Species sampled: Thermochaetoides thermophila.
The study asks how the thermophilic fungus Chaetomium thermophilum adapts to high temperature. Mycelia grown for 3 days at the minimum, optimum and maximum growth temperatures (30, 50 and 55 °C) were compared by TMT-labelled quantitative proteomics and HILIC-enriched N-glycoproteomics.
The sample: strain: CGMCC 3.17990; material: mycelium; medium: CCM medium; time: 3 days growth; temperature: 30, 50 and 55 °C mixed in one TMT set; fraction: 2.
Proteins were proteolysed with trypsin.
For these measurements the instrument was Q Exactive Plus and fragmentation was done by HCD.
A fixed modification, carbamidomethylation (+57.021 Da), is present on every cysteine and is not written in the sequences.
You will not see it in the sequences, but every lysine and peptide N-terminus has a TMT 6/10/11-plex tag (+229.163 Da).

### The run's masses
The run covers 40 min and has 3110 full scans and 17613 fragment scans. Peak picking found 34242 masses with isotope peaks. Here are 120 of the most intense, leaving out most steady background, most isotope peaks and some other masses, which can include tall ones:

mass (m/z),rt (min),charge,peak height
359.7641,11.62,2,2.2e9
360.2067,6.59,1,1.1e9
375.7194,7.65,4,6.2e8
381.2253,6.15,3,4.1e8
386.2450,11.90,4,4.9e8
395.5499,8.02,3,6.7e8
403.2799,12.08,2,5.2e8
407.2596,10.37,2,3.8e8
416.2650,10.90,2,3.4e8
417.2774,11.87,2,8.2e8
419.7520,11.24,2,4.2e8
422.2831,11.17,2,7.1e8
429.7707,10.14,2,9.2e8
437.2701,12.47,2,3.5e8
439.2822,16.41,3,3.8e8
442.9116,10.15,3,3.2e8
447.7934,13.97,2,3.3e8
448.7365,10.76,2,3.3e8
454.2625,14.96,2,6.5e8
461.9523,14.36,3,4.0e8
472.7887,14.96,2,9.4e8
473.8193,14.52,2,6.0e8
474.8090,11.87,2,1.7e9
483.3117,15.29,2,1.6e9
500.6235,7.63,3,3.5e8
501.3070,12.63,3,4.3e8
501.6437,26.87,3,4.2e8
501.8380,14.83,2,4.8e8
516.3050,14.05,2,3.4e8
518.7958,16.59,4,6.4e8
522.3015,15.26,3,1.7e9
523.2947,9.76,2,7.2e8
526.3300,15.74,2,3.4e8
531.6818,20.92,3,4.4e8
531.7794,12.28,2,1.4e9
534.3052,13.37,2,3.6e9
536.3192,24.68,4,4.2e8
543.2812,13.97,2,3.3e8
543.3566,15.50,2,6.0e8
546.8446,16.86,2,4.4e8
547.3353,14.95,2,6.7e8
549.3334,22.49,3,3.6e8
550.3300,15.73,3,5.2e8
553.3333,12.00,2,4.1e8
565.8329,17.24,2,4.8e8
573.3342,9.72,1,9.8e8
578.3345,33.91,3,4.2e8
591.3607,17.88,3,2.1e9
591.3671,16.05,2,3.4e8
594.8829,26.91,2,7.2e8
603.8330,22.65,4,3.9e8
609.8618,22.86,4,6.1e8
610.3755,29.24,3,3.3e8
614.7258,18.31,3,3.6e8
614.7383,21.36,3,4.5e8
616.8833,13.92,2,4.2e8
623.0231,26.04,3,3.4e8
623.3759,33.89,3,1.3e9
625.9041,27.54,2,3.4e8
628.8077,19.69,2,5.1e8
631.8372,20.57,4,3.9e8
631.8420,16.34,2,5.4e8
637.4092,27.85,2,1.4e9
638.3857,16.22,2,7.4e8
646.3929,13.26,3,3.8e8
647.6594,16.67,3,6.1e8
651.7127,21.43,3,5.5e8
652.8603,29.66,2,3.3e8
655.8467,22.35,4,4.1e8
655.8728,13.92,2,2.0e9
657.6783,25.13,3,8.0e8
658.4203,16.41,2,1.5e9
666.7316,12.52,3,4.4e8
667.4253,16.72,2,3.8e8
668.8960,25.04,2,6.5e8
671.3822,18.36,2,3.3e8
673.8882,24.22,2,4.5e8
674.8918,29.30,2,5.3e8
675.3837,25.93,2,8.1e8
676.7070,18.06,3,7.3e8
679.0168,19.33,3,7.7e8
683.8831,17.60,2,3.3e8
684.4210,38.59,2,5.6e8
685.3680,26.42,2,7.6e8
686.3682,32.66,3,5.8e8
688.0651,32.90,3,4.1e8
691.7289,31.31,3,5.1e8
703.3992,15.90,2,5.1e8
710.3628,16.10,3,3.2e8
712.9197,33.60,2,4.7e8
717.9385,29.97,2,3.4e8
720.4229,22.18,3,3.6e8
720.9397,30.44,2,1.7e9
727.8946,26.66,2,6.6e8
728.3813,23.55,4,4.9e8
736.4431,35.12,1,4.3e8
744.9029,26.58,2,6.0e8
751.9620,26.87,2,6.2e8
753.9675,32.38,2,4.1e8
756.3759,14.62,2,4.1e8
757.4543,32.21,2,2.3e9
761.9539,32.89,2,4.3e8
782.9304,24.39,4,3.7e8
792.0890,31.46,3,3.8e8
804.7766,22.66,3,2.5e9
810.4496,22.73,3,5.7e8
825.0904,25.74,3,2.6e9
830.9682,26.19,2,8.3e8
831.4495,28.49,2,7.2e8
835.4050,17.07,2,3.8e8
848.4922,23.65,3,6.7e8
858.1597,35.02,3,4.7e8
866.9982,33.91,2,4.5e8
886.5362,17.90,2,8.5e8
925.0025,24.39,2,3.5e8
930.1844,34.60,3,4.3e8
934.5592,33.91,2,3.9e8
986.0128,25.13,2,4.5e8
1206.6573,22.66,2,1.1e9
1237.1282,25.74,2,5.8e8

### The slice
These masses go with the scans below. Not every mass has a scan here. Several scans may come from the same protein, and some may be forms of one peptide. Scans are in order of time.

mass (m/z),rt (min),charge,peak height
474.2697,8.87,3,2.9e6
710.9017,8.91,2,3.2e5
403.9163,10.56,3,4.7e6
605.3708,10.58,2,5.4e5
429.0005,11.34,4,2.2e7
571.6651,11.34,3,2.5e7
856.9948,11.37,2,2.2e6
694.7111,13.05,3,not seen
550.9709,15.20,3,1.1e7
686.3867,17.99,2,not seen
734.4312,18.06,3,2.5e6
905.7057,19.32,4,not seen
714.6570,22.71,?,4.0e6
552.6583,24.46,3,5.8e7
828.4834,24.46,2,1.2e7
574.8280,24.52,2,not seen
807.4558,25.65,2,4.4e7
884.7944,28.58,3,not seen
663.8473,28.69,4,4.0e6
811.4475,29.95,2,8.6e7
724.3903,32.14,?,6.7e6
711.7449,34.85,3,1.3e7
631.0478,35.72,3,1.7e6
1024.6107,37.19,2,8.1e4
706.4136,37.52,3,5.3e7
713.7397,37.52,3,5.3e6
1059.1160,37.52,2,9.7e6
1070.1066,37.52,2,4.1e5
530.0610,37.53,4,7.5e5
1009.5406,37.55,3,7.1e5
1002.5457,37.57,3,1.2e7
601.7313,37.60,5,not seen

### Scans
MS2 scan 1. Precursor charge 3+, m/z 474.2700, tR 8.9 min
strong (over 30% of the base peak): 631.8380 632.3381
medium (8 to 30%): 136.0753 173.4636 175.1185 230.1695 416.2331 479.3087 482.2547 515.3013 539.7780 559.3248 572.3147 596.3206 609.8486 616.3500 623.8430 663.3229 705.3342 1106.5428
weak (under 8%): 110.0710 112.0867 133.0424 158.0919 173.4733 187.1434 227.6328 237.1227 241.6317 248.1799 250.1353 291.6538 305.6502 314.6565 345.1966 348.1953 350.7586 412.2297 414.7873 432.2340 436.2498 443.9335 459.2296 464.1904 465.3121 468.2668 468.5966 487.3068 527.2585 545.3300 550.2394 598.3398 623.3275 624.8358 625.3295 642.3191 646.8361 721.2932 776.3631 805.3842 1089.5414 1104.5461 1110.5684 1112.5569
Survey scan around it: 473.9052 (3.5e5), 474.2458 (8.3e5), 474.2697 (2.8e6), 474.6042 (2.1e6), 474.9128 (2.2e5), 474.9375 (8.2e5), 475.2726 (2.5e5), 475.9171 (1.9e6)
Peaks accounted for: 112.0867 imm R-NH3, 133.0424 imm C(cam), 158.0919 y1-NH3+, 175.1185 y1+, 230.1695 tag ion, 350.7586 b2++, 414.7873 b3++, 464.1904 y3+, 468.2668 precursor-H2O+++, 468.5966 precursor-NH3+++, 479.3087 b4++, 539.7780 y6++, 559.3248 b5++, 623.8430 b6++, 721.2932 y5+
Peptide: LKQECER
Assignment confidence: 99%
From: Centromere-binding protein 1-like protein (CTHT_0025780, G0S678, Chaetomium thermophilum)

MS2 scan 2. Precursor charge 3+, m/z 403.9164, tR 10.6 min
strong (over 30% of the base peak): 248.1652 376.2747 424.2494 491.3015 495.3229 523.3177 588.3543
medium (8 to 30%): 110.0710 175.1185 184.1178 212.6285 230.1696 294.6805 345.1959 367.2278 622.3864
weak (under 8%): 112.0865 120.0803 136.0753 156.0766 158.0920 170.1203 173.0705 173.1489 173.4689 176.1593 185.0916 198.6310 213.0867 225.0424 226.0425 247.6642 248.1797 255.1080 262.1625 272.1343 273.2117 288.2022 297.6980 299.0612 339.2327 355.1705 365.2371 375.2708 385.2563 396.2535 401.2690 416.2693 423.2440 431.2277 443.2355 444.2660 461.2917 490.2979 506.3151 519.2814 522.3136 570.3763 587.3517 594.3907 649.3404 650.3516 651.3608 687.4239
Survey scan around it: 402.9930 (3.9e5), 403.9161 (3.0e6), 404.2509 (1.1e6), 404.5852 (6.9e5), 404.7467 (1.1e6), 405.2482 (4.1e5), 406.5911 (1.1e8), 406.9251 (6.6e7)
Peaks accounted for: 110.0710 imm H, 184.1178 b1++, 185.0916 PD-CO internal, 212.6285 b2++, 213.0867 PD internal, 230.1696 tag ion, 262.1625 b3++, 294.6805 y3++, 339.2327 a1+, 367.2278 b1+, 376.2747 y1+, 396.2535 a2+, 424.2494 b2+, 491.3015 y2+, 495.3229 a3+, 523.3177 b3+, 588.3543 y3+, 594.3907 a4+, 622.3864 b4+, 687.4239 y4+
Peptide: HGVVPDK
Assignment confidence: 99%
From: FAD-binding domain-containing protein (CTHT_0033290, G0S5K6, Chaetomium thermophilum)

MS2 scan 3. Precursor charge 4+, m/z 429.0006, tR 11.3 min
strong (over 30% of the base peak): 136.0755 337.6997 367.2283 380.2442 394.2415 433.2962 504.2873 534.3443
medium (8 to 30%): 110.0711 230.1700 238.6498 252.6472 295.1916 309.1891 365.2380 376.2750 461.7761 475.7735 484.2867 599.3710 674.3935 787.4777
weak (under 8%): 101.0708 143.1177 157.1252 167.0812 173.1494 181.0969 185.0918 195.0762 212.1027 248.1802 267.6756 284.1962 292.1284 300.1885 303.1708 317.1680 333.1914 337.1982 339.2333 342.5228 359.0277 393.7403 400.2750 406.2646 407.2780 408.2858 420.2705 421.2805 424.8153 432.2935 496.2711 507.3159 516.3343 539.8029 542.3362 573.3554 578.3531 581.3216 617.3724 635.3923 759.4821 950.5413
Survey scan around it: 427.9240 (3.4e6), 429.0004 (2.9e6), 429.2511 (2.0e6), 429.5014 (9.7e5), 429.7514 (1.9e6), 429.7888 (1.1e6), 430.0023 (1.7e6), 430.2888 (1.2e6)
Peaks accounted for: 101.0708 imm Q, 110.0711 imm H, 136.0755 imm Y, 230.1700 tag ion, 252.6472 b2++, 267.6756 y3++, 284.1962 LGL internal, 292.1284 YQ internal, 309.1891 b3++, 337.6997 b4++, 339.2333 a1+, 367.2283 b1+, 376.2750 y1+, 394.2415 b5++, 433.2962 y2+, 475.7735 b6++, 504.2873 b2+, 516.3343 y3-H2O+, 534.3443 y3+, 539.8029 b7++, 581.3216 b8-H2O++, 617.3724 b3+, 635.3923 y4+, 674.3935 b4+, 759.4821 a5+, 787.4777 b5+, 950.5413 b6+
Peptide: HHLGLYQTTGK
Assignment confidence: 99%
From: Small COPII coat GTPase SAR1 (CTHT_0024190, G0S5B2, Chaetomium thermophilum)

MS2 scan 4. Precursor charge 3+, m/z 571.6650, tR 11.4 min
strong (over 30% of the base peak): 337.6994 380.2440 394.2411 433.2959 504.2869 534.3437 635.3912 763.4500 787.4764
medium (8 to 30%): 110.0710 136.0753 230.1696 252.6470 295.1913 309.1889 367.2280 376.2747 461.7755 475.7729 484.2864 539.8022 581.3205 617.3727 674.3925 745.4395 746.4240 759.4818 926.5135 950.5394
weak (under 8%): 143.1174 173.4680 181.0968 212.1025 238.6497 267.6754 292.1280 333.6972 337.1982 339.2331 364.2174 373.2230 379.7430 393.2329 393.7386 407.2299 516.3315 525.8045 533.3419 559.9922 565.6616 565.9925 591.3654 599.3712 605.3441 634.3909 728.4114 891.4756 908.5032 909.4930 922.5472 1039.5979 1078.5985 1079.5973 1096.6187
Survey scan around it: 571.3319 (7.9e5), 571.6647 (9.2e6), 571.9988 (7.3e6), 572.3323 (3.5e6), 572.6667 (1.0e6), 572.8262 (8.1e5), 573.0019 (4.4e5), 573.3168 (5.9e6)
Same neutral mass as scan 3, at another charge and at about the same time. The peaks in common include scan 3's b6+, b6++, b7++, y1+, y2+, y3+, y3++ and y4+.
Peaks accounted for: 110.0710 imm H, 136.0753 imm Y, 230.1696 tag ion, 252.6470 b2++, 267.6754 y3++, 292.1280 YQ internal, 309.1889 b3++, 337.6994 b4++, 339.2331 a1+, 367.2280 b1+, 373.2230 y5-H2O++, 376.2747 y1+, 394.2411 b5++, 433.2959 y2+, 475.7729 b6++, 504.2869 b2+, 516.3315 y3-H2O+, 534.3437 y3+, 539.8022 b7++, 565.6616 precursor-H2O+++, 565.9925 precursor-NH3+++, 581.3205 b8-H2O++, 617.3727 b3+, 635.3912 y4+, 674.3925 b4+, 745.4395 y5-H2O+, 746.4240 y5-NH3+, 759.4818 a5+, 763.4500 y5+, 787.4764 b5+, 908.5032 y6-H2O+, 909.4930 y6-NH3+, 922.5472 a6+, 926.5135 y6+, 950.5394 b6+, 1039.5979 y7+, 1078.5985 b7+, 1079.5973 y8-NH3+, 1096.6187 y8+
Peptide: HHLGLYQTTGK
Assignment confidence: 99%
From: Small COPII coat GTPase SAR1 (CTHT_0024190, G0S5B2, Chaetomium thermophilum)

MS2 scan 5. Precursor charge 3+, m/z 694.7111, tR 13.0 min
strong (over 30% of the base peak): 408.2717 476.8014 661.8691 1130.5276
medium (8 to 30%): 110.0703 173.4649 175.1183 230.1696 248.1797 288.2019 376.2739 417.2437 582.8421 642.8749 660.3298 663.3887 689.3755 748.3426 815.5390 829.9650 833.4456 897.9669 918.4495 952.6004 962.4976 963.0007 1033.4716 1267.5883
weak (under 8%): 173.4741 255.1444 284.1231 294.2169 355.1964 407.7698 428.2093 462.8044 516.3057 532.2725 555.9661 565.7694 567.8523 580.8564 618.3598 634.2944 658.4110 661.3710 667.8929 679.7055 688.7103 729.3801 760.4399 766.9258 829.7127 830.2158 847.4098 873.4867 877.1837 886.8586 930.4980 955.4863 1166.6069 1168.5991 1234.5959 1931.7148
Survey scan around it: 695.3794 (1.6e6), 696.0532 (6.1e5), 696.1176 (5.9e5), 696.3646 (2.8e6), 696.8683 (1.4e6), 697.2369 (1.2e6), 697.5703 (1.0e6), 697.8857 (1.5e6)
Peaks accounted for: 110.0703 imm H, 175.1183 y1+, 230.1696 tag ion, 284.1231 PDA internal, 288.2019 y2+, 294.2169 b1++, 408.2717 b3++, 417.2437 y3+, 476.8014 b4++, 532.2725 y4+, 565.7694 y10++, 582.8421 b6++, 618.3598 b7++, 634.2944 y11++, 667.8929 b8++, 688.7103 precursor-H2O+++, 748.3426 y6+, 766.9258 b10-H2O++, 815.5390 b3+, 833.4456 b11++, 847.4098 y7+, 897.9669 b12++, 918.4495 y8+, 952.6004 b4+, 1033.4716 y9+, 1130.5276 y10+, 1267.5883 y11+
Peptide: KIDHPDAVSEDELR
Assignment confidence: 99%
From: Small COPII coat GTPase SAR1 (CTHT_0024190, G0S5B2, Chaetomium thermophilum)

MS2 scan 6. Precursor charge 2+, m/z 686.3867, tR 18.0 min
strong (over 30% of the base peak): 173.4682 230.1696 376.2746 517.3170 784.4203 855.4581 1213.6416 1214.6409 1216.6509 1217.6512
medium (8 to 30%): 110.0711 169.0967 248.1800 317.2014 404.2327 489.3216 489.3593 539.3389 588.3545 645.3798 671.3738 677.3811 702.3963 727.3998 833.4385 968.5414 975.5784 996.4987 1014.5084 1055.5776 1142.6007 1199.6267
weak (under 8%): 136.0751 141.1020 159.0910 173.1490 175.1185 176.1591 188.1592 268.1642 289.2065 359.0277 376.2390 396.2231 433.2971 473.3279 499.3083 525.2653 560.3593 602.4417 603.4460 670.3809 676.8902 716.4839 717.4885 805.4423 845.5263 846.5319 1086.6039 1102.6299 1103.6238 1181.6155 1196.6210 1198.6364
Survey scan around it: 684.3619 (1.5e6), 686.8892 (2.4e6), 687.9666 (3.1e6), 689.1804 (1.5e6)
Peaks accounted for: 136.0751 imm Y, 230.1696 tag ion, 289.2065 a1+, 317.2014 b1+, 376.2390 a2+, 376.2746 y1+, 404.2327 b2+, 489.3216 a3+, 499.3083 b3-H2O+, 517.3170 b3+, 539.3389 y2+, 560.3593 a4+, 588.3545 b4+, 645.3798 b5+, 670.3809 y3+, 677.3811 precursor-H2O++, 702.3963 b6+, 727.3998 y4+, 784.4203 y5+, 805.4423 a7+, 833.4385 b7+, 855.4581 y6+, 968.5414 y7+, 996.4987 b8+, 1055.5776 y8+
Peptide: SSLAGGMYK
Assignment confidence: 99%
From: FAD-binding domain-containing protein (CTHT_0033290, G0S5K6, Chaetomium thermophilum)

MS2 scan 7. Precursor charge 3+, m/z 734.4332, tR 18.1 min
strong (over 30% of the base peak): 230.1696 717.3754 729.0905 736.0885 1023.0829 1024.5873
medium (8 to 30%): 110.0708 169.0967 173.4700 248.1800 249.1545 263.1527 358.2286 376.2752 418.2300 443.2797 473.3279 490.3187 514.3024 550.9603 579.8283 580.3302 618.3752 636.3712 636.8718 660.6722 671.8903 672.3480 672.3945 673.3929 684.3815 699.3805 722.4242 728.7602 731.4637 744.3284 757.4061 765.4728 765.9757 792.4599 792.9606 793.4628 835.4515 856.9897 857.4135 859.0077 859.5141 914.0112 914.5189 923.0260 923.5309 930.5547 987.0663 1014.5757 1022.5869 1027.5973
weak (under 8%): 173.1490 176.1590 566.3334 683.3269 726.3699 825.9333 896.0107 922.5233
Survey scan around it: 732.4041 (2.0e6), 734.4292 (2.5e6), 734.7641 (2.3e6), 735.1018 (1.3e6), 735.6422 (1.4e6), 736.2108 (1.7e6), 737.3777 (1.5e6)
Peaks accounted for: 230.1696 tag ion, 358.2286 b1+, 376.2752 y1+, 490.3187 y2+, 579.8283 b6++, 618.3752 y3+, 636.3712 b7++, 671.8903 b8++, 672.3480 b4+, 672.3945 b8++ iso1, 728.7602 precursor-NH3+++, 731.4637 y4+, 765.4728 y9++, 792.4599 b10++, 792.9606 b10++ iso1, 793.4628 b10++ iso2, 859.5141 y5+, 930.5547 y6+
Peptide: QQADKELAQIQNK
Assignment confidence: 99%
From: Protein FYV10 (CTHT_0025790, G0S679, Chaetomium thermophilum)

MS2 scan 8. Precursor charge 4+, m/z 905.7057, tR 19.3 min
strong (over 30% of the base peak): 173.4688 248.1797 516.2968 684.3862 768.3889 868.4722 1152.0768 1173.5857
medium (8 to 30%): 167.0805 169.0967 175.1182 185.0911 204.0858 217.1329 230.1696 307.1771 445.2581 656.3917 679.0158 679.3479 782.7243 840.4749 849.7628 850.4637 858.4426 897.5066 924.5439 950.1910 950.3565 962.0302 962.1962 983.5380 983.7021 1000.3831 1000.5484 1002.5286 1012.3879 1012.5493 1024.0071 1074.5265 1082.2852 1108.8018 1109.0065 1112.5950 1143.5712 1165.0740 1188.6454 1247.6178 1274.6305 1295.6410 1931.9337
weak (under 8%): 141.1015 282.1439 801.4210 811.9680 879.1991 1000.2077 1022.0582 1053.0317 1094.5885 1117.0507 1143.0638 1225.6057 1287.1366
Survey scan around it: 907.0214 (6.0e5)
Peaks accounted for: nothing assigned
Peptide: unassigned

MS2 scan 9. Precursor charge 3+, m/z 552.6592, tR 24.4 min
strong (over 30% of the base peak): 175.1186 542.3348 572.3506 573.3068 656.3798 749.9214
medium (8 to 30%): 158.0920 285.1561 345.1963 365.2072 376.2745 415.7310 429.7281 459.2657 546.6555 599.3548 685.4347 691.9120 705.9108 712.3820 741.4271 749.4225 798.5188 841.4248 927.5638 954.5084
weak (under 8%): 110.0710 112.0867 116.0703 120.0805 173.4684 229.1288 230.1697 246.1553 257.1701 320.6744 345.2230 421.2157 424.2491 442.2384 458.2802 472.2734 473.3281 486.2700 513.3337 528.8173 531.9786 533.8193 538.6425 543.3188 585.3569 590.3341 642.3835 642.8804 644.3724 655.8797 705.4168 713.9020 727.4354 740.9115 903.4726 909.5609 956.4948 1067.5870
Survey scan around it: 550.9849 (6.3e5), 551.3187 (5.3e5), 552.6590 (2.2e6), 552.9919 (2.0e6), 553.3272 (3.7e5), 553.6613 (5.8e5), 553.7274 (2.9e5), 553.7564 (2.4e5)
Peaks accounted for: 112.0867 imm R-NH3, 158.0920 y1-NH3+, 175.1186 y1+, 229.1288 y2-NH3+, 230.1697 tag ion, 246.1553 y2+, 285.1561 NVA internal, 345.1963 b1+, 345.2230 y3+, 365.2072 b4++, 421.2157 b5-NH3++, 429.7281 b5++, 442.2384 y4-NH3+, 458.2802 b2+, 459.2657 y4+, 486.2700 b6++, 533.8193 y9-NH3++, 542.3348 y9++, 546.6555 precursor-H2O+++, 572.3506 y5+, 573.3068 b3+, 599.3548 b8++, 656.3798 b9++, 685.4347 y6+, 705.9108 b10++, 712.3820 b4-NH3+, 741.4271 b11++, 798.5188 y7+, 841.4248 b5-NH3+, 927.5638 y8+, 954.5084 b6-NH3+, 1067.5870 b7-NH3+
Peptide: DIDRELLLNVAR
Assignment confidence: 99%
From: T-complex protein 1 subunit zeta (CTHT_0019120, G0S2Z9, Chaetomium thermophilum)

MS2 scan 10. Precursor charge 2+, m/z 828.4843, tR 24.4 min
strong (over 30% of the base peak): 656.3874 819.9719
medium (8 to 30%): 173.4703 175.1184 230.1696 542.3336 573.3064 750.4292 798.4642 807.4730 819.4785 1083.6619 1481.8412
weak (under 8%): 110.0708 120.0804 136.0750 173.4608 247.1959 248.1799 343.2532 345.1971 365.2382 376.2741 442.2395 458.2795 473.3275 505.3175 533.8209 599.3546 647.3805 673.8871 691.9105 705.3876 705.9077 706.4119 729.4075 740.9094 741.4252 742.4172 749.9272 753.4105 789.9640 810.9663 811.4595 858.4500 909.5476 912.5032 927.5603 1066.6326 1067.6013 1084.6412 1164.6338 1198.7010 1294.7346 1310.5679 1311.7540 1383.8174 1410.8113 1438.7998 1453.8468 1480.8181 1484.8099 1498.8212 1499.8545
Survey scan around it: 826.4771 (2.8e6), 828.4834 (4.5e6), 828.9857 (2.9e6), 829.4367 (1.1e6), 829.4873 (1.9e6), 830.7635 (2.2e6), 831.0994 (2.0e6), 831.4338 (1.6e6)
The same neutral mass as scan 9, in a different charge state and at about the same time. Shared peaks include scan 9's b2+, b3+, b8++, b10++, b11++, y1+, y8+ and y9++.
Peaks accounted for: 175.1184 y1+, 230.1696 tag ion, 345.1971 b1+, 442.2395 y4-NH3+, 458.2795 b2+, 533.8209 y9-NH3++, 542.3336 y9++, 573.3064 b3+, 599.3546 b8++, 705.9077 b10++, 706.4119 b10++ iso1, 729.4075 b4+, 741.4252 b11++, 819.4785 precursor-H2O++, 819.9719 precursor-NH3++, 858.4500 b5+, 909.5476 y8-H2O+, 927.5603 y8+, 1066.6326 y9-NH3+, 1083.6619 y9+, 1311.7540 b9+, 1410.8113 b10+, 1453.8468 a11+, 1481.8412 b11+
Peptide: DIDRELLLNVAR
Assignment confidence: 99%
From: T-complex protein 1 subunit zeta (CTHT_0019120, G0S2Z9, Chaetomium thermophilum)

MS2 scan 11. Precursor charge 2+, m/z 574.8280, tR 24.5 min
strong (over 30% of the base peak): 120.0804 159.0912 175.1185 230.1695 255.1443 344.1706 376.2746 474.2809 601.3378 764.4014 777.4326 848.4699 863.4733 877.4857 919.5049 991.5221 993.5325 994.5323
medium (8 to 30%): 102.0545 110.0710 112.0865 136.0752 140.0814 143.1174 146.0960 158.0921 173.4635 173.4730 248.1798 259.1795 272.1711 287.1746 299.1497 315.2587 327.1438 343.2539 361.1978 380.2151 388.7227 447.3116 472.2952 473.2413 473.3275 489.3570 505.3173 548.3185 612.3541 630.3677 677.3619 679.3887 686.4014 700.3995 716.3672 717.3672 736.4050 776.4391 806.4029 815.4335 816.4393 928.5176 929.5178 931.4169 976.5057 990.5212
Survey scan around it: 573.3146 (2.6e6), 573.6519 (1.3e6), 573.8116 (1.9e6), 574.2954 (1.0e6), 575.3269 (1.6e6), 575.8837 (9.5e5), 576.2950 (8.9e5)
Peaks accounted for: 102.0545 imm E, 112.0865 imm R-NH3, 136.0752 imm Y, 158.0921 y1-NH3+, 175.1185 y1+, 230.1695 tag ion, 255.1443 y2-NH3+, 272.1711 y2+, 315.2587 a1+, 343.2539 b1+, 472.2952 b2+, 548.3185 y4+, 601.3378 b3+, 677.3619 y5+, 736.4050 a4+, 764.4014 b4+, 806.4029 y6+, 877.4857 b5+
Peptide: LEEYLPR
Assignment confidence: 99%
From: Quinone oxidoreductase-like protein (CTHT_0051430, G0SDD8, Chaetomium thermophilum)

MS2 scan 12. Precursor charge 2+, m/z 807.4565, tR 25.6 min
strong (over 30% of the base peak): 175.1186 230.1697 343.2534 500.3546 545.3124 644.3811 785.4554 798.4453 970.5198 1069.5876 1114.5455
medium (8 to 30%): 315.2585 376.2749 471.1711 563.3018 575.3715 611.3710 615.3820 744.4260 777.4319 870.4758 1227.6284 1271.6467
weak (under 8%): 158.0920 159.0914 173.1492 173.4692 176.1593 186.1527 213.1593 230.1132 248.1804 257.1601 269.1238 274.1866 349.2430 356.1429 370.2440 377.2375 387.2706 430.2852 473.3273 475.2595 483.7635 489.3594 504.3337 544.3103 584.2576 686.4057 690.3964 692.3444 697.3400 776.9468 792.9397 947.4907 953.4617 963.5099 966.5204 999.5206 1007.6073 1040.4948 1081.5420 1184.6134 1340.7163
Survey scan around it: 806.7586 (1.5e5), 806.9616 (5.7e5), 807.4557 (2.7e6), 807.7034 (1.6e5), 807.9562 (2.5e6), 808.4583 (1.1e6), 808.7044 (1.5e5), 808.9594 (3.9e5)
Peaks accounted for: 158.0920 y1-NH3+, 175.1186 y1+, 213.1593 LV internal, 230.1697 tag ion, 257.1601 y2-NH3+, 274.1866 y2+, 315.2585 a1+, 343.2534 b1+, 356.1429 PEE internal, 370.2440 y3-NH3+, 387.2706 y3+, 430.2852 b2+, 471.1711 PEED internal, 500.3546 y4+, 545.3124 b3+, 584.2576 PEEDI internal, 615.3820 y5+, 644.3811 b4+, 697.3400 PEEDIL internal, 744.4260 y6+, 798.4453 precursor-H2O++, 870.4758 b6+, 970.5198 y8+, 999.5206 b7+, 1069.5876 y9+, 1114.5455 b8+, 1184.6134 y10+, 1227.6284 b9+, 1271.6467 y11+, 1340.7163 b10+
Peptide: ISDVPEEDILVR
Assignment confidence: 90%
From: Putative oxysterol binding protein (CTHT_0017390, G0S2I9, Chaetomium thermophilum)

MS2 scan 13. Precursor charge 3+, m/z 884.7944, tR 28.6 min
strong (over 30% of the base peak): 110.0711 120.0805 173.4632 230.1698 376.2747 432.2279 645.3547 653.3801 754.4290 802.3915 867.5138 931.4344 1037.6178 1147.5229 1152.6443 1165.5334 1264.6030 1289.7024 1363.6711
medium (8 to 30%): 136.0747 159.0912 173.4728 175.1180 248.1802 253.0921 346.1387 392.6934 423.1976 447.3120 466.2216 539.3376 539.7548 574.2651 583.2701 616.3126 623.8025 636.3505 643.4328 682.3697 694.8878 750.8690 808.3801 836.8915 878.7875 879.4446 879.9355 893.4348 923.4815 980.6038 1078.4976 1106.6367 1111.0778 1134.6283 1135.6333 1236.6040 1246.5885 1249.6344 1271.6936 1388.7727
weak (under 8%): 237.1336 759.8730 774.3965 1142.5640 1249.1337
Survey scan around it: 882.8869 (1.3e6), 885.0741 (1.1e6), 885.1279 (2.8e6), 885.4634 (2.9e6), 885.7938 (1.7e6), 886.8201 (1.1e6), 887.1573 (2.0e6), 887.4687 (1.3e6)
Peaks accounted for: 110.0711 imm H, 120.0805 imm F, 136.0747 imm Y, 159.0912 imm W, 230.1698 tag ion, 237.1336 VH internal, 253.0921 HN[Deamidated] internal, 376.2747 y1+, 423.1976 HN[Deamidated]GI internal, 432.2279 b2+, 539.3376 y2+, 616.3126 b4+, 636.3505 y3-NH3+, 645.3547 y9++, 653.3801 y3+, 694.8878 y10++, 750.8690 b11++, 754.4290 y4+, 774.3965 a5+, 802.3915 b5+, 808.3801 b12++, 836.8915 b13++, 867.5138 y5+, 878.7875 precursor-H2O+++, 893.4348 b14++, 931.4344 b6+, 980.6038 y6+, 1037.6178 y7+, 1078.4976 b7+, 1111.0778 y17++, 1134.6283 y8-H2O+, 1147.5229 b8-H2O+, 1152.6443 y8+, 1165.5334 b8+, 1236.6040 a9+, 1246.5885 b9-H2O+, 1264.6030 b9+, 1271.6936 y9-H2O+, 1289.7024 y9+, 1363.6711 b10+, 1388.7727 y10+
Peptide: SDPSWEFSVVHN[Deamidated]GIITNYK
Assignment confidence: 99%
From: glutamine--fructose-6-phosphate transaminase (isomerizing) (CTHT_0003740, G0RZP9, Chaetomium thermophilum)

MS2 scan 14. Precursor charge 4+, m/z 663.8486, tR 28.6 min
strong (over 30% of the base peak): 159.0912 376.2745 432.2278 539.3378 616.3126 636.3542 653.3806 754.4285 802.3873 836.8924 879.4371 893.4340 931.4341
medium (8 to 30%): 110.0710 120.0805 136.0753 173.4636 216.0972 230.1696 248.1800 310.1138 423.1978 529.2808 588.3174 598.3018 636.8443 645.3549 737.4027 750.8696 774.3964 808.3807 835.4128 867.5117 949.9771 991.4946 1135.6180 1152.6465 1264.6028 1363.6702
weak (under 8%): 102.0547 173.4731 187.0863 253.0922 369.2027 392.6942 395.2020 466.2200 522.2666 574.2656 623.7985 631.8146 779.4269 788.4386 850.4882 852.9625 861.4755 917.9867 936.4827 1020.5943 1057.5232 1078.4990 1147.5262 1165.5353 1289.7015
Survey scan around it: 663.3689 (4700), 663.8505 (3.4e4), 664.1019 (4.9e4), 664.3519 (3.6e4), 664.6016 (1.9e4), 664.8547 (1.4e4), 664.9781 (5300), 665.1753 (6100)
The same neutral mass as scan 13, in a different charge state and at about the same time. The peaks in common include that scan's y1+, y2+, y3+, y4+, y5+, y8+, y9+ and y9++.
Peaks accounted for: 102.0547 imm E, 110.0710 imm H, 120.0805 imm F, 136.0753 imm Y, 159.0912 imm W, 216.0972 TN internal, 230.1696 tag ion, 253.0922 HN[Deamidated] internal, 310.1138 HN[Deamidated]G internal, 369.2027 y4-NH3++, 376.2745 y1+, 423.1978 HN[Deamidated]GI internal, 432.2278 b2+, 529.2808 b3+, 539.3378 y2+, 588.3174 a4+, 598.3018 b4-H2O+, 616.3126 b4+, 636.3542 y3-NH3+, 636.8443 y9-NH3++, 645.3549 y9++, 653.3806 y3+, 737.4027 y4-NH3+, 750.8696 b11++, 754.4285 y4+, 774.3964 a5+, 779.4269 y12-NH3++, 802.3873 b5+, 808.3807 b12++, 836.8924 b13++, 850.4882 y5-NH3+, 852.9625 y13-NH3++, 861.4755 y13++, 867.5117 y5+, 893.4340 b14++, 931.4341 b6+, 949.9771 b15++, 991.4946 b16-H2O++, 1020.5943 y7-NH3+, 1057.5232 b17++, 1078.4990 b7+, 1135.6180 y8-NH3+, 1147.5262 b8-H2O+, 1152.6465 y8+, 1165.5353 b8+, 1264.6028 b9+, 1289.7015 y9+, 1363.6702 b10+
Peptide: SDPSWEFSVVHN[Deamidated]GIITNYK
Assignment confidence: 98%
From: glutamine--fructose-6-phosphate transaminase (isomerizing) (CTHT_0003740, G0RZP9, Chaetomium thermophilum)

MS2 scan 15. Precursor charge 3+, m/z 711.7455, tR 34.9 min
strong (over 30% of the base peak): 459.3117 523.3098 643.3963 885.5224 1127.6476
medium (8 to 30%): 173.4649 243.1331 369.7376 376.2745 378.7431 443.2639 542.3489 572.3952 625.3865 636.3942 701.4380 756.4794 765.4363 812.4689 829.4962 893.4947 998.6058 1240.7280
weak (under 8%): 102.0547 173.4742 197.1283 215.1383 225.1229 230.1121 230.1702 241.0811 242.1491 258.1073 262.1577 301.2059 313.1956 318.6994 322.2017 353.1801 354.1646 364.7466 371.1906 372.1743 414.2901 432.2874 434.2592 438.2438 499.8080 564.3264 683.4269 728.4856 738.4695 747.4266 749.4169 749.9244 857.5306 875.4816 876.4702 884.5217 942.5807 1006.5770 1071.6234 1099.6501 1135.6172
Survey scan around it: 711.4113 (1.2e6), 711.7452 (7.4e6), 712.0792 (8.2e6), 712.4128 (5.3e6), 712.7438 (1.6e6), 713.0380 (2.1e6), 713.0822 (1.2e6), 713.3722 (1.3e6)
Peaks accounted for: 102.0547 imm E, 197.1283 TL-H2O internal, 215.1383 TL internal, 225.1229 LE-H2O internal, 230.1121 QT internal, 230.1702 tag ion, 242.1491 IQ internal, 243.1331 LE internal, 258.1073 QE internal, 262.1577 y2++, 301.2059 b1+, 318.6994 y3++, 353.1801 ELQ-H2O internal, 354.1646 ELE-H2O internal, 371.1906 ELQ internal, 372.1743 ELE internal, 376.2745 y1+, 414.2901 b2+, 438.2438 y5-H2O++, 459.3117 y2-CH4SO+, 523.3098 y2+, 542.3489 b3+, 572.3952 y3-CH4SO+, 625.3865 b4-H2O+, 636.3942 y3+, 643.3963 b4+, 701.4380 y4-CH4SO+, 728.4856 a5+, 738.4695 b5-H2O+, 747.4266 y4-H2O+, 756.4794 b5+, 765.4363 y4+, 829.4962 y5-CH4SO+, 857.5306 a6+, 875.4816 y5-H2O+, 876.4702 y5-NH3+, 885.5224 b6+, 893.4947 y5+, 942.5807 y6-CH4SO+, 998.6058 b7+, 1006.5770 y6+, 1071.6234 y7-CH4SO+, 1099.6501 a8+, 1127.6476 b8+, 1135.6172 y7+, 1240.7280 b9+
Peptide: AIQTLELELQEIM[Oxidation]K
Assignment confidence: 99%
From: glutamine--fructose-6-phosphate transaminase (isomerizing) (CTHT_0003740, G0RZP9, Chaetomium thermophilum)

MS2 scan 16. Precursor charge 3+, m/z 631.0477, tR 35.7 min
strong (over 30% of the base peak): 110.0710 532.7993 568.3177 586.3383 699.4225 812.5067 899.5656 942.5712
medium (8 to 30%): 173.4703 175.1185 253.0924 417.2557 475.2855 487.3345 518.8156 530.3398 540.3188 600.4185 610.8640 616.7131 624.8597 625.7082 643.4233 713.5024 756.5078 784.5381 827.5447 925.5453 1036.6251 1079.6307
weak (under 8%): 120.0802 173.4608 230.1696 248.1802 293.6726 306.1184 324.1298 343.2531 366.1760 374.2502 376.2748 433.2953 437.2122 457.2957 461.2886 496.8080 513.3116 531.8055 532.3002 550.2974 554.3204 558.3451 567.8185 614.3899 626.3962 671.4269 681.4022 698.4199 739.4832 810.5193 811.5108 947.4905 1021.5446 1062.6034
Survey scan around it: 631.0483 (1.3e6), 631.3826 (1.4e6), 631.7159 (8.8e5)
Peaks accounted for: nothing assigned
Peptide: no confident match

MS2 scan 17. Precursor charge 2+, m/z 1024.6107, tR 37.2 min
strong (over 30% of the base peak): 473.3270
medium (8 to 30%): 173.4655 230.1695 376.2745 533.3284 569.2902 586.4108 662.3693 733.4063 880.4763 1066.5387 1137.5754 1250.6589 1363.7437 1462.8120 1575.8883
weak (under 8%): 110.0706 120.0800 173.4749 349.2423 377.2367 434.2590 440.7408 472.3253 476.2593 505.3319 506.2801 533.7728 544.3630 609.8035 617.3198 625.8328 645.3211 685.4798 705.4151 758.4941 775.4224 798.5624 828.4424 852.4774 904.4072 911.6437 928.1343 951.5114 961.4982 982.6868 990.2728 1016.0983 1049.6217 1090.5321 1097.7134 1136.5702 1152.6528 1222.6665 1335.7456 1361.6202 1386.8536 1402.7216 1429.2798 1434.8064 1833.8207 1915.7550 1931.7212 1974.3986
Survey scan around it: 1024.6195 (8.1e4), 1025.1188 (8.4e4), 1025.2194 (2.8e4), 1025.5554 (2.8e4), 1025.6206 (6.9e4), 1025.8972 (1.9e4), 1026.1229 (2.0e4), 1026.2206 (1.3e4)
Peaks accounted for: 120.0800 imm F, 230.1695 tag ion, 349.2423 a1+, 376.2745 y1+, 377.2367 b1+, 434.2590 b2+, 473.3270 y2+, 505.3319 a3+, 533.3284 b3+, 586.4108 y3+, 662.3693 b4+, 685.4798 y4+, 705.4151 a5+, 733.4063 b5+, 798.5624 y5+, 852.4774 a6+, 880.4763 b6+, 911.6437 y6+, 951.5114 b7+, 982.6868 y7+, 1016.0983 precursor-NH3++, 1066.5387 b8+, 1097.7134 y8+, 1137.5754 b9+, 1222.6665 a10+, 1250.6589 b10+, 1335.7456 a11+, 1363.7437 b11+, 1386.8536 y11+, 1434.8064 a12+, 1462.8120 b12+, 1575.8883 b13+
Peptide: FGVEAFADALLVIPK
Assignment confidence: 99%
From: T-complex protein 1 subunit zeta (CTHT_0019120, G0S2Z9, Chaetomium thermophilum)

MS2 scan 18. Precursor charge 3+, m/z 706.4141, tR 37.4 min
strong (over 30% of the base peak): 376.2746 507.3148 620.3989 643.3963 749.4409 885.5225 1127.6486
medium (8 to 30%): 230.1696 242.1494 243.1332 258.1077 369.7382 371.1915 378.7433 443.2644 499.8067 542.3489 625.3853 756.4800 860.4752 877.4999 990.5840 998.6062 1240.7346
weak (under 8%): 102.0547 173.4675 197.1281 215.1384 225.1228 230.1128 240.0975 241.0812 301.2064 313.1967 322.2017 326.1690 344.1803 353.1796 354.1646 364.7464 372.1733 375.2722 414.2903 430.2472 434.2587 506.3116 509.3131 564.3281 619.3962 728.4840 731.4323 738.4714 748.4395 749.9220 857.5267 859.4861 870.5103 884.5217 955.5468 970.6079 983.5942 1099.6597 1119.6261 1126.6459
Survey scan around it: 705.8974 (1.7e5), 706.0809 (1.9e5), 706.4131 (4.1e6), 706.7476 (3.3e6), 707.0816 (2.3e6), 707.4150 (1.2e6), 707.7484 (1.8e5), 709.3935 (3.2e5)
Against scan 15, the neutral mass is about 15.99 Da lighter. Recurring here: scan 15's b3+, b4+, b5+, b6+, b7+, b8+, b9+ and y1+. Shifted by that mass: scan 15's y2+ to 507.3148, y3+ to 620.3989, y4+ to 749.4409, y5+ to 877.4999, y6+ to 990.5840.
Peaks accounted for: 102.0547 imm E, 197.1281 TL-H2O internal, 215.1384 TL internal, 225.1228 LE-H2O internal, 230.1128 QT internal, 230.1696 tag ion, 240.0975 QE-H2O internal, 242.1494 IQ internal, 243.1332 LE internal, 258.1077 QE internal, 301.2064 b1+, 326.1690 TLE-H2O internal, 344.1803 TLE internal, 353.1796 ELQ-H2O internal, 354.1646 ELE-H2O internal, 371.1915 ELQ internal, 372.1733 ELE internal, 376.2746 y1+, 414.2903 b2+, 430.2472 y5-H2O++, 507.3148 y2+, 542.3489 b3+, 620.3989 y3+, 625.3853 b4-H2O+, 643.3963 b4+, 728.4840 a5+, 731.4323 y4-H2O+, 738.4714 b5-H2O+, 749.4409 y4+, 756.4800 b5+, 857.5267 a6+, 859.4861 y5-H2O+, 860.4752 y5-NH3+, 877.4999 y5+, 885.5225 b6+, 970.6079 a7+, 990.5840 y6+, 998.6062 b7+, 1099.6597 a8+, 1119.6261 y7+, 1127.6486 b8+, 1240.7346 b9+
Peptide: AIQTLELELQEIMK
Assignment confidence: 99%
From: glutamine--fructose-6-phosphate transaminase (isomerizing) (CTHT_0003740, G0RZP9, Chaetomium thermophilum)

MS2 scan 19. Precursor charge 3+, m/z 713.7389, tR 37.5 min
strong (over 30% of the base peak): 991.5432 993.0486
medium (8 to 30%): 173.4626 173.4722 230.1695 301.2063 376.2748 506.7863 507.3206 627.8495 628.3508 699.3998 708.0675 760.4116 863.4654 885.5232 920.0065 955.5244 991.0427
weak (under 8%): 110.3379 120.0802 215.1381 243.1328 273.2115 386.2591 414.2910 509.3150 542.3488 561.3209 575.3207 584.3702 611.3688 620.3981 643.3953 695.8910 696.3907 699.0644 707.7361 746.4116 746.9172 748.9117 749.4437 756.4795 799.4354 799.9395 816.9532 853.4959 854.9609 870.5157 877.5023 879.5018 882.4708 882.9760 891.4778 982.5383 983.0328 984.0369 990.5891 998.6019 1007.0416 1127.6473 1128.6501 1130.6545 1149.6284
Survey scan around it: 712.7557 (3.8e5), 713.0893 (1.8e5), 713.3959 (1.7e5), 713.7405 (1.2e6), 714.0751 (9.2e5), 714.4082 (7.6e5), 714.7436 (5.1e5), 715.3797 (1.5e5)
Against scan 18, this peptide measures about 21.97 Da heavier. Recurring here: that scan's b5+, b6+, b7+, y1+, y3+, y4+, y5+ and y6+. Shifted by that mass: that scan's b8+ to 1149.6284.
Peaks accounted for: 230.1695 tag ion, 273.2115 a1+, 301.2063 b1+, 376.2748 y1+, 414.2910 b2+, 542.3488 b3+, 620.3981 y3+, 627.8495 y8++, 628.3508 y8++ iso1, 643.3953 b4+, 707.7361 precursor-H2O+++, 708.0675 precursor-NH3+++, 748.9117 y10++, 749.4437 y4+, 756.4795 b5+, 799.4354 y11++, 799.9395 y11++ iso1, 863.4654 y12++, 877.5023 y5+, 885.5232 b6+, 920.0065 y13++, 990.5891 y6+, 998.6019 b7+, 1149.6284 b8+
Peptide: AIQTLELELQEIMK plus a sodium ion in place of a proton (+21.982 Da), site not determined
Assignment confidence: 90%
From: glutamine--fructose-6-phosphate transaminase (isomerizing) (CTHT_0003740, G0RZP9, Chaetomium thermophilum)

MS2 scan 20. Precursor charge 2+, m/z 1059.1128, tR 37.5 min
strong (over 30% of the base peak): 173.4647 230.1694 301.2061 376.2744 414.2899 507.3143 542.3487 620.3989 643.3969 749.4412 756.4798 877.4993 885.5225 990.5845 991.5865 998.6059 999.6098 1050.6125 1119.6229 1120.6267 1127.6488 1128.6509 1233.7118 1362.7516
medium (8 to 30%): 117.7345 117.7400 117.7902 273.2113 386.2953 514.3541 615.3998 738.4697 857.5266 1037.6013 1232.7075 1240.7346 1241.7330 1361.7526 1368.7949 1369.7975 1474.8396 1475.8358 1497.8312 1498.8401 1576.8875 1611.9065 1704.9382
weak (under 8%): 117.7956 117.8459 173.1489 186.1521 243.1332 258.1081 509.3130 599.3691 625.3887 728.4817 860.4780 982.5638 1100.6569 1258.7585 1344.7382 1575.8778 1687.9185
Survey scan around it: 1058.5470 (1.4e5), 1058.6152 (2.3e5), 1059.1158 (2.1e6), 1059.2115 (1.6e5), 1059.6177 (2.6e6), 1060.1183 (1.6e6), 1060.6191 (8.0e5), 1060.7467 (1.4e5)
The same neutral mass as scan 18, at another charge and at about the same time. Shared peaks include that scan's b9+, y1+, y2+, y3+, y4+, y5+, y6+ and y7+.
Peaks accounted for: 230.1694 tag ion, 243.1332 LE internal, 258.1081 QE internal, 273.2113 a1+, 301.2061 b1+, 376.2744 y1+, 386.2953 a2+, 414.2899 b2+, 507.3143 y2+, 514.3541 a3+, 542.3487 b3+, 615.3998 a4+, 620.3989 y3+, 625.3887 b4-H2O+, 643.3969 b4+, 728.4817 a5+, 738.4697 b5-H2O+, 749.4412 y4+, 756.4798 b5+, 857.5266 a6+, 860.4780 y5-NH3+, 877.4993 y5+, 885.5225 b6+, 990.5845 y6+, 991.5865 y6+ iso1, 998.6059 b7+, 1119.6229 y7+, 1120.6267 y7+ iso1, 1127.6488 b8+, 1128.6509 b8+ iso1, 1232.7075 y8+, 1233.7118 y8+ iso1, 1240.7346 b9+, 1241.7330 b9+ iso1, 1361.7526 y9+, 1368.7949 b10+, 1369.7975 b10+ iso1, 1474.8396 y10+, 1497.8312 b11+, 1575.8778 y11+
Peptide: AIQTLELELQEIMK
Assignment confidence: 99%
From: glutamine--fructose-6-phosphate transaminase (isomerizing) (CTHT_0003740, G0RZP9, Chaetomium thermophilum)

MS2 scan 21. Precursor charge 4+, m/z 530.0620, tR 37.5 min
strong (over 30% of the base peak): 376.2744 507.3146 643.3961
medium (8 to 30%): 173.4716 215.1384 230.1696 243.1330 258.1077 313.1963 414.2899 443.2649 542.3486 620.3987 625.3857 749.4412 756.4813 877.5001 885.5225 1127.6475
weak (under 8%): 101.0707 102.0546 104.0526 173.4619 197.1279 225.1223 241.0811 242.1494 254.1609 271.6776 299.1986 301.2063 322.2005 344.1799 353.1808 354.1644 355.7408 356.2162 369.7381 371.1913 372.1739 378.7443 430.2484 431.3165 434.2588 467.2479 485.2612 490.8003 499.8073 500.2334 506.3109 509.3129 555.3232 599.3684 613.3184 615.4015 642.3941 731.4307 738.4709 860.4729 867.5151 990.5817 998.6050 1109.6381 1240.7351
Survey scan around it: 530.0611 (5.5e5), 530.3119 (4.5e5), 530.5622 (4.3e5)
Same neutral mass as scan 18, in a different charge state and at about the same time. Shared peaks include that scan's b8+, b9+, y1+, y2+, y3+, y4+, y5+ and y6+.
Peaks accounted for: 101.0707 imm Q, 102.0546 imm E, 104.0526 imm M, 197.1279 TL-H2O internal, 215.1384 TL internal, 225.1223 LE-H2O internal, 230.1696 tag ion, 242.1494 IQ internal, 243.1330 LE internal, 254.1609 y2++, 258.1077 QE internal, 301.2063 b1+, 344.1799 TLE internal, 353.1808 ELQ-H2O internal, 354.1644 ELE-H2O internal, 356.2162 LEL internal, 371.1913 ELQ internal, 372.1739 ELE internal, 376.2744 y1+, 414.2899 b2+, 430.2484 y5-H2O++, 485.2612 LELE internal, 500.2334 ELQE internal, 507.3146 y2+, 542.3486 b3+, 615.4015 a4+, 620.3987 y3+, 625.3857 b4-H2O+, 643.3961 b4+, 731.4307 y4-H2O+, 738.4709 b5-H2O+, 749.4412 y4+, 756.4813 b5+, 860.4729 y5-NH3+, 867.5151 b6-H2O+, 877.5001 y5+, 885.5225 b6+, 990.5817 y6+, 998.6050 b7+, 1109.6381 b8-H2O+, 1127.6475 b8+, 1240.7351 b9+
Peptide: AIQTLELELQEIMK
Assignment confidence: 99%
From: glutamine--fructose-6-phosphate transaminase (isomerizing) (CTHT_0003740, G0RZP9, Chaetomium thermophilum)

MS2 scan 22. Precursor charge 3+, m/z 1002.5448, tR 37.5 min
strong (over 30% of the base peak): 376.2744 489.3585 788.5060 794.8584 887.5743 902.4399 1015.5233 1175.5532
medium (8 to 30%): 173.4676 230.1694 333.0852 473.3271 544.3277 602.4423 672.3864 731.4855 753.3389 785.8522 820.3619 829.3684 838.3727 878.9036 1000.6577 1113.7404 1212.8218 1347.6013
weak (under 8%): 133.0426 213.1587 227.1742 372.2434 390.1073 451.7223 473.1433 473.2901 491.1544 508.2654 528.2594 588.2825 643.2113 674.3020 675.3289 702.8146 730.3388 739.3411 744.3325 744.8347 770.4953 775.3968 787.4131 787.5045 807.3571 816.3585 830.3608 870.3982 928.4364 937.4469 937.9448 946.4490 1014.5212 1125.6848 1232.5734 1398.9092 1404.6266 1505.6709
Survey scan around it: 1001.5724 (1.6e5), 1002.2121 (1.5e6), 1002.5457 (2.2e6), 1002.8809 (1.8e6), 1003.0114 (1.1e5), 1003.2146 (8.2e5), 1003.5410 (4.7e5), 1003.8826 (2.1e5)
Peaks accounted for: 133.0426 imm C(cam), 213.1587 VL internal, 227.1742 LL internal, 230.1694 tag ion, 333.0852 CGD internal, 372.2434 b2+, 376.2744 y1+, 390.1073 CGDG internal, 473.2901 b3+, 489.3585 y2+, 544.3277 b4+, 602.4423 y3+, 672.3864 b5+, 731.4855 y4+, 770.4953 y5-H2O+, 787.4131 b6+, 788.5060 y5+, 887.5743 y6+, 902.4399 b7+, 1000.6577 y7+, 1015.5233 b8+, 1113.7404 y8+, 1175.5532 b9+, 1232.5734 b10+, 1347.6013 b11+, 1398.9092 y11+, 1404.6266 b12+, 1505.6709 b13+
Peptide: AATAQDDICGDGTTSVVLLVGELLK isolated at M+1
Assignment confidence: 99%
From: T-complex protein 1 subunit zeta (CTHT_0019120, G0S2Z9, Chaetomium thermophilum)

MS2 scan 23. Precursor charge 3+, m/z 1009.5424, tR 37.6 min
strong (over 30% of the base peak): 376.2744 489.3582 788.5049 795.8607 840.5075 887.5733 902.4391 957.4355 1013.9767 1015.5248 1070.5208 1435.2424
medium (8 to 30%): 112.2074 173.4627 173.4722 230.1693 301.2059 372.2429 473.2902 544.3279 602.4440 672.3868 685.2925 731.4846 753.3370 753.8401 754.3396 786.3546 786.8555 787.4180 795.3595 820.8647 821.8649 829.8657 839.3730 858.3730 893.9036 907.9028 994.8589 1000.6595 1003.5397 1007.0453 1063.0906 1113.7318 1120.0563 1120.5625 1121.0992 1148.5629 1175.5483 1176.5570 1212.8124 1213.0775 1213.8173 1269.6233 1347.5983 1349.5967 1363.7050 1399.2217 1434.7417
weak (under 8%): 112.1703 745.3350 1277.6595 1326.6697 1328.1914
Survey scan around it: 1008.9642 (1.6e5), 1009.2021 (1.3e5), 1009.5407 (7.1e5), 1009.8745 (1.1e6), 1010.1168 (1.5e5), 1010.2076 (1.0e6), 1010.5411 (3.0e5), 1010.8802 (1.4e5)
Peaks accounted for: nothing assigned
Peptide: unknown

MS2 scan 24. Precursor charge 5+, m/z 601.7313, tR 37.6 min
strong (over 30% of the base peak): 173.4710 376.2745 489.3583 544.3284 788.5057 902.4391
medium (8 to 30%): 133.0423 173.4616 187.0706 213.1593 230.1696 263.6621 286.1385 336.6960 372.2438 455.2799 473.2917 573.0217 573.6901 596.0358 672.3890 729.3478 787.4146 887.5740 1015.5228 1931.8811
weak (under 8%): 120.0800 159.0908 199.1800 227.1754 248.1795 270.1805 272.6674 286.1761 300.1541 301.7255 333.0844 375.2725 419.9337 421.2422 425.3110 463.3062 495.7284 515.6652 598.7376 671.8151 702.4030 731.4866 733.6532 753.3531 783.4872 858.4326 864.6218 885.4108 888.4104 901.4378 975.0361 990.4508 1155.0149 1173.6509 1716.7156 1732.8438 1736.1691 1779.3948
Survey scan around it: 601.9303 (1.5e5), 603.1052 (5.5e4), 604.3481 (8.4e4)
Peaks accounted for: 133.0423 imm C(cam), 187.0706 GE internal, 199.1800 LL-CO internal, 213.1593 VL internal, 227.1754 LL internal, 230.1696 tag ion, 270.1805 LVG internal, 286.1385 VGE internal, 286.1761 SVV internal, 300.1541 GEL internal, 301.7255 y3++, 333.0844 CGD internal, 372.2438 b2+, 376.2745 y1+, 425.3110 VVLL internal, 455.2799 b3-H2O+, 473.2917 b3+, 489.3583 y2+, 544.3284 b4+, 672.3890 b5+, 731.4866 y4+, 787.4146 b6+, 788.5057 y5+, 885.4108 b7-NH3+, 887.5740 y6+, 902.4391 b7+, 1015.5228 b8+
Peptide: AATAQDDICGDGTTSVVLLVGELLK
Assignment confidence: 99%
From: T-complex protein 1 subunit zeta (CTHT_0019120, G0S2Z9, Chaetomium thermophilum)

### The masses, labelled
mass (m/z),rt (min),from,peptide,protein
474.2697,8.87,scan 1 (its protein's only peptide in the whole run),LKQECER,Centromere-binding protein 1-like protein (G0S678) (rests on one peptide)
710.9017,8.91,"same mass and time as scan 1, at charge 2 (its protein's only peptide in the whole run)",LKQECER,Centromere-binding protein 1-like protein (G0S678) (rests on one peptide)
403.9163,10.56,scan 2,HGVVPDK,FAD-binding domain-containing protein (G0S5K6)
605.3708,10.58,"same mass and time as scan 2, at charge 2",HGVVPDK,FAD-binding domain-containing protein (G0S5K6)
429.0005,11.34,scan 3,HHLGLYQTTGK,Small COPII coat GTPase SAR1 (G0S5B2)
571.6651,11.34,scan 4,HHLGLYQTTGK,Small COPII coat GTPase SAR1 (G0S5B2)
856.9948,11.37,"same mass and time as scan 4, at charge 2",HHLGLYQTTGK,Small COPII coat GTPase SAR1 (G0S5B2)
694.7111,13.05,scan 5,KIDHPDAVSEDELR,Small COPII coat GTPase SAR1 (G0S5B2)
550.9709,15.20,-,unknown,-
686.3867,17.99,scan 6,SSLAGGMYK,FAD-binding domain-containing protein (G0S5K6)
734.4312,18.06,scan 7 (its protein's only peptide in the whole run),QQADKELAQIQNK,Protein FYV10 (G0S679) (rests on one peptide)
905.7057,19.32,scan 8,unknown,-
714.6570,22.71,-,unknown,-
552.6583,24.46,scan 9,DIDRELLLNVAR,T-complex protein 1 subunit zeta (G0S2Z9)
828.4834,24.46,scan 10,DIDRELLLNVAR,T-complex protein 1 subunit zeta (G0S2Z9)
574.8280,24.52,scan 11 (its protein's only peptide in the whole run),LEEYLPR,Quinone oxidoreductase-like protein (G0SDD8) (rests on one peptide)
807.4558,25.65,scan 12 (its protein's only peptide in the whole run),ISDVPEEDILVR,Putative oxysterol binding protein (G0S2I9) (rests on one peptide)
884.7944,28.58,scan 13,SDPSWEFSVVHN[Deamidated]GIITNYK,glutamine--fructose-6-phosphate transaminase (isomerizing) (G0RZP9)
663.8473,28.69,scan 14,SDPSWEFSVVHN[Deamidated]GIITNYK,glutamine--fructose-6-phosphate transaminase (isomerizing) (G0RZP9)
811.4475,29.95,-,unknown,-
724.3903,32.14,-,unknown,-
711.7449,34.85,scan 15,AIQTLELELQEIM[Oxidation]K,glutamine--fructose-6-phosphate transaminase (isomerizing) (G0RZP9)
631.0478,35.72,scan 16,unknown,-
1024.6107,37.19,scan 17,FGVEAFADALLVIPK,T-complex protein 1 subunit zeta (G0S2Z9)
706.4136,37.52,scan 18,AIQTLELELQEIMK,glutamine--fructose-6-phosphate transaminase (isomerizing) (G0RZP9)
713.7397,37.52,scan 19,"AIQTLELELQEIMK, carrying a sodium ion in place of a proton (+21.982 Da) at an undetermined site",glutamine--fructose-6-phosphate transaminase (isomerizing) (G0RZP9)
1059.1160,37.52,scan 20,AIQTLELELQEIMK,glutamine--fructose-6-phosphate transaminase (isomerizing) (G0RZP9)
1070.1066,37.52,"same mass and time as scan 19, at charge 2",AIQTLELELQEIMK with a sodium ion in place of a proton (+21.982 Da); the site is not settled,glutamine--fructose-6-phosphate transaminase (isomerizing) (G0RZP9)
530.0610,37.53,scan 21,AIQTLELELQEIMK,glutamine--fructose-6-phosphate transaminase (isomerizing) (G0RZP9)
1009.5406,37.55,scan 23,unknown,-
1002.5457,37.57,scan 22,AATAQDDICGDGTTSVVLLVGELLK isolated at M+1,T-complex protein 1 subunit zeta (G0S2Z9)
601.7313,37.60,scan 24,AATAQDDICGDGTTSVVLLVGELLK,T-complex protein 1 subunit zeta (G0S2Z9)

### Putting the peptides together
- Scans 2 and 6: 2 peptides of FAD-binding domain-containing protein (CTHT_0033290, G0S5K6, Chaetomium thermophilum). These scans cover residues 111-119 and 407-413 of its 443 residues.
- Scans 3, 4 and 5: 2 peptides of Small COPII coat GTPase SAR1 (CTHT_0024190, G0S5B2, Chaetomium thermophilum). These scans cover residues 130-154 of its 852 residues.
- Scans 9, 10, 17, 22 and 24: 3 peptides of T-complex protein 1 subunit zeta (CTHT_0019120, G0S2Z9, Chaetomium thermophilum). These scans cover residues 80-104, 142-153 and 438-452 of its 546 residues.
- Scans 13, 14, 15, 18, 19, 20 and 21: 2 peptides of glutamine--fructose-6-phosphate transaminase (isomerizing) (CTHT_0003740, G0RZP9, Chaetomium thermophilum). These scans cover residues 153-171 and 375-388 of its 752 residues.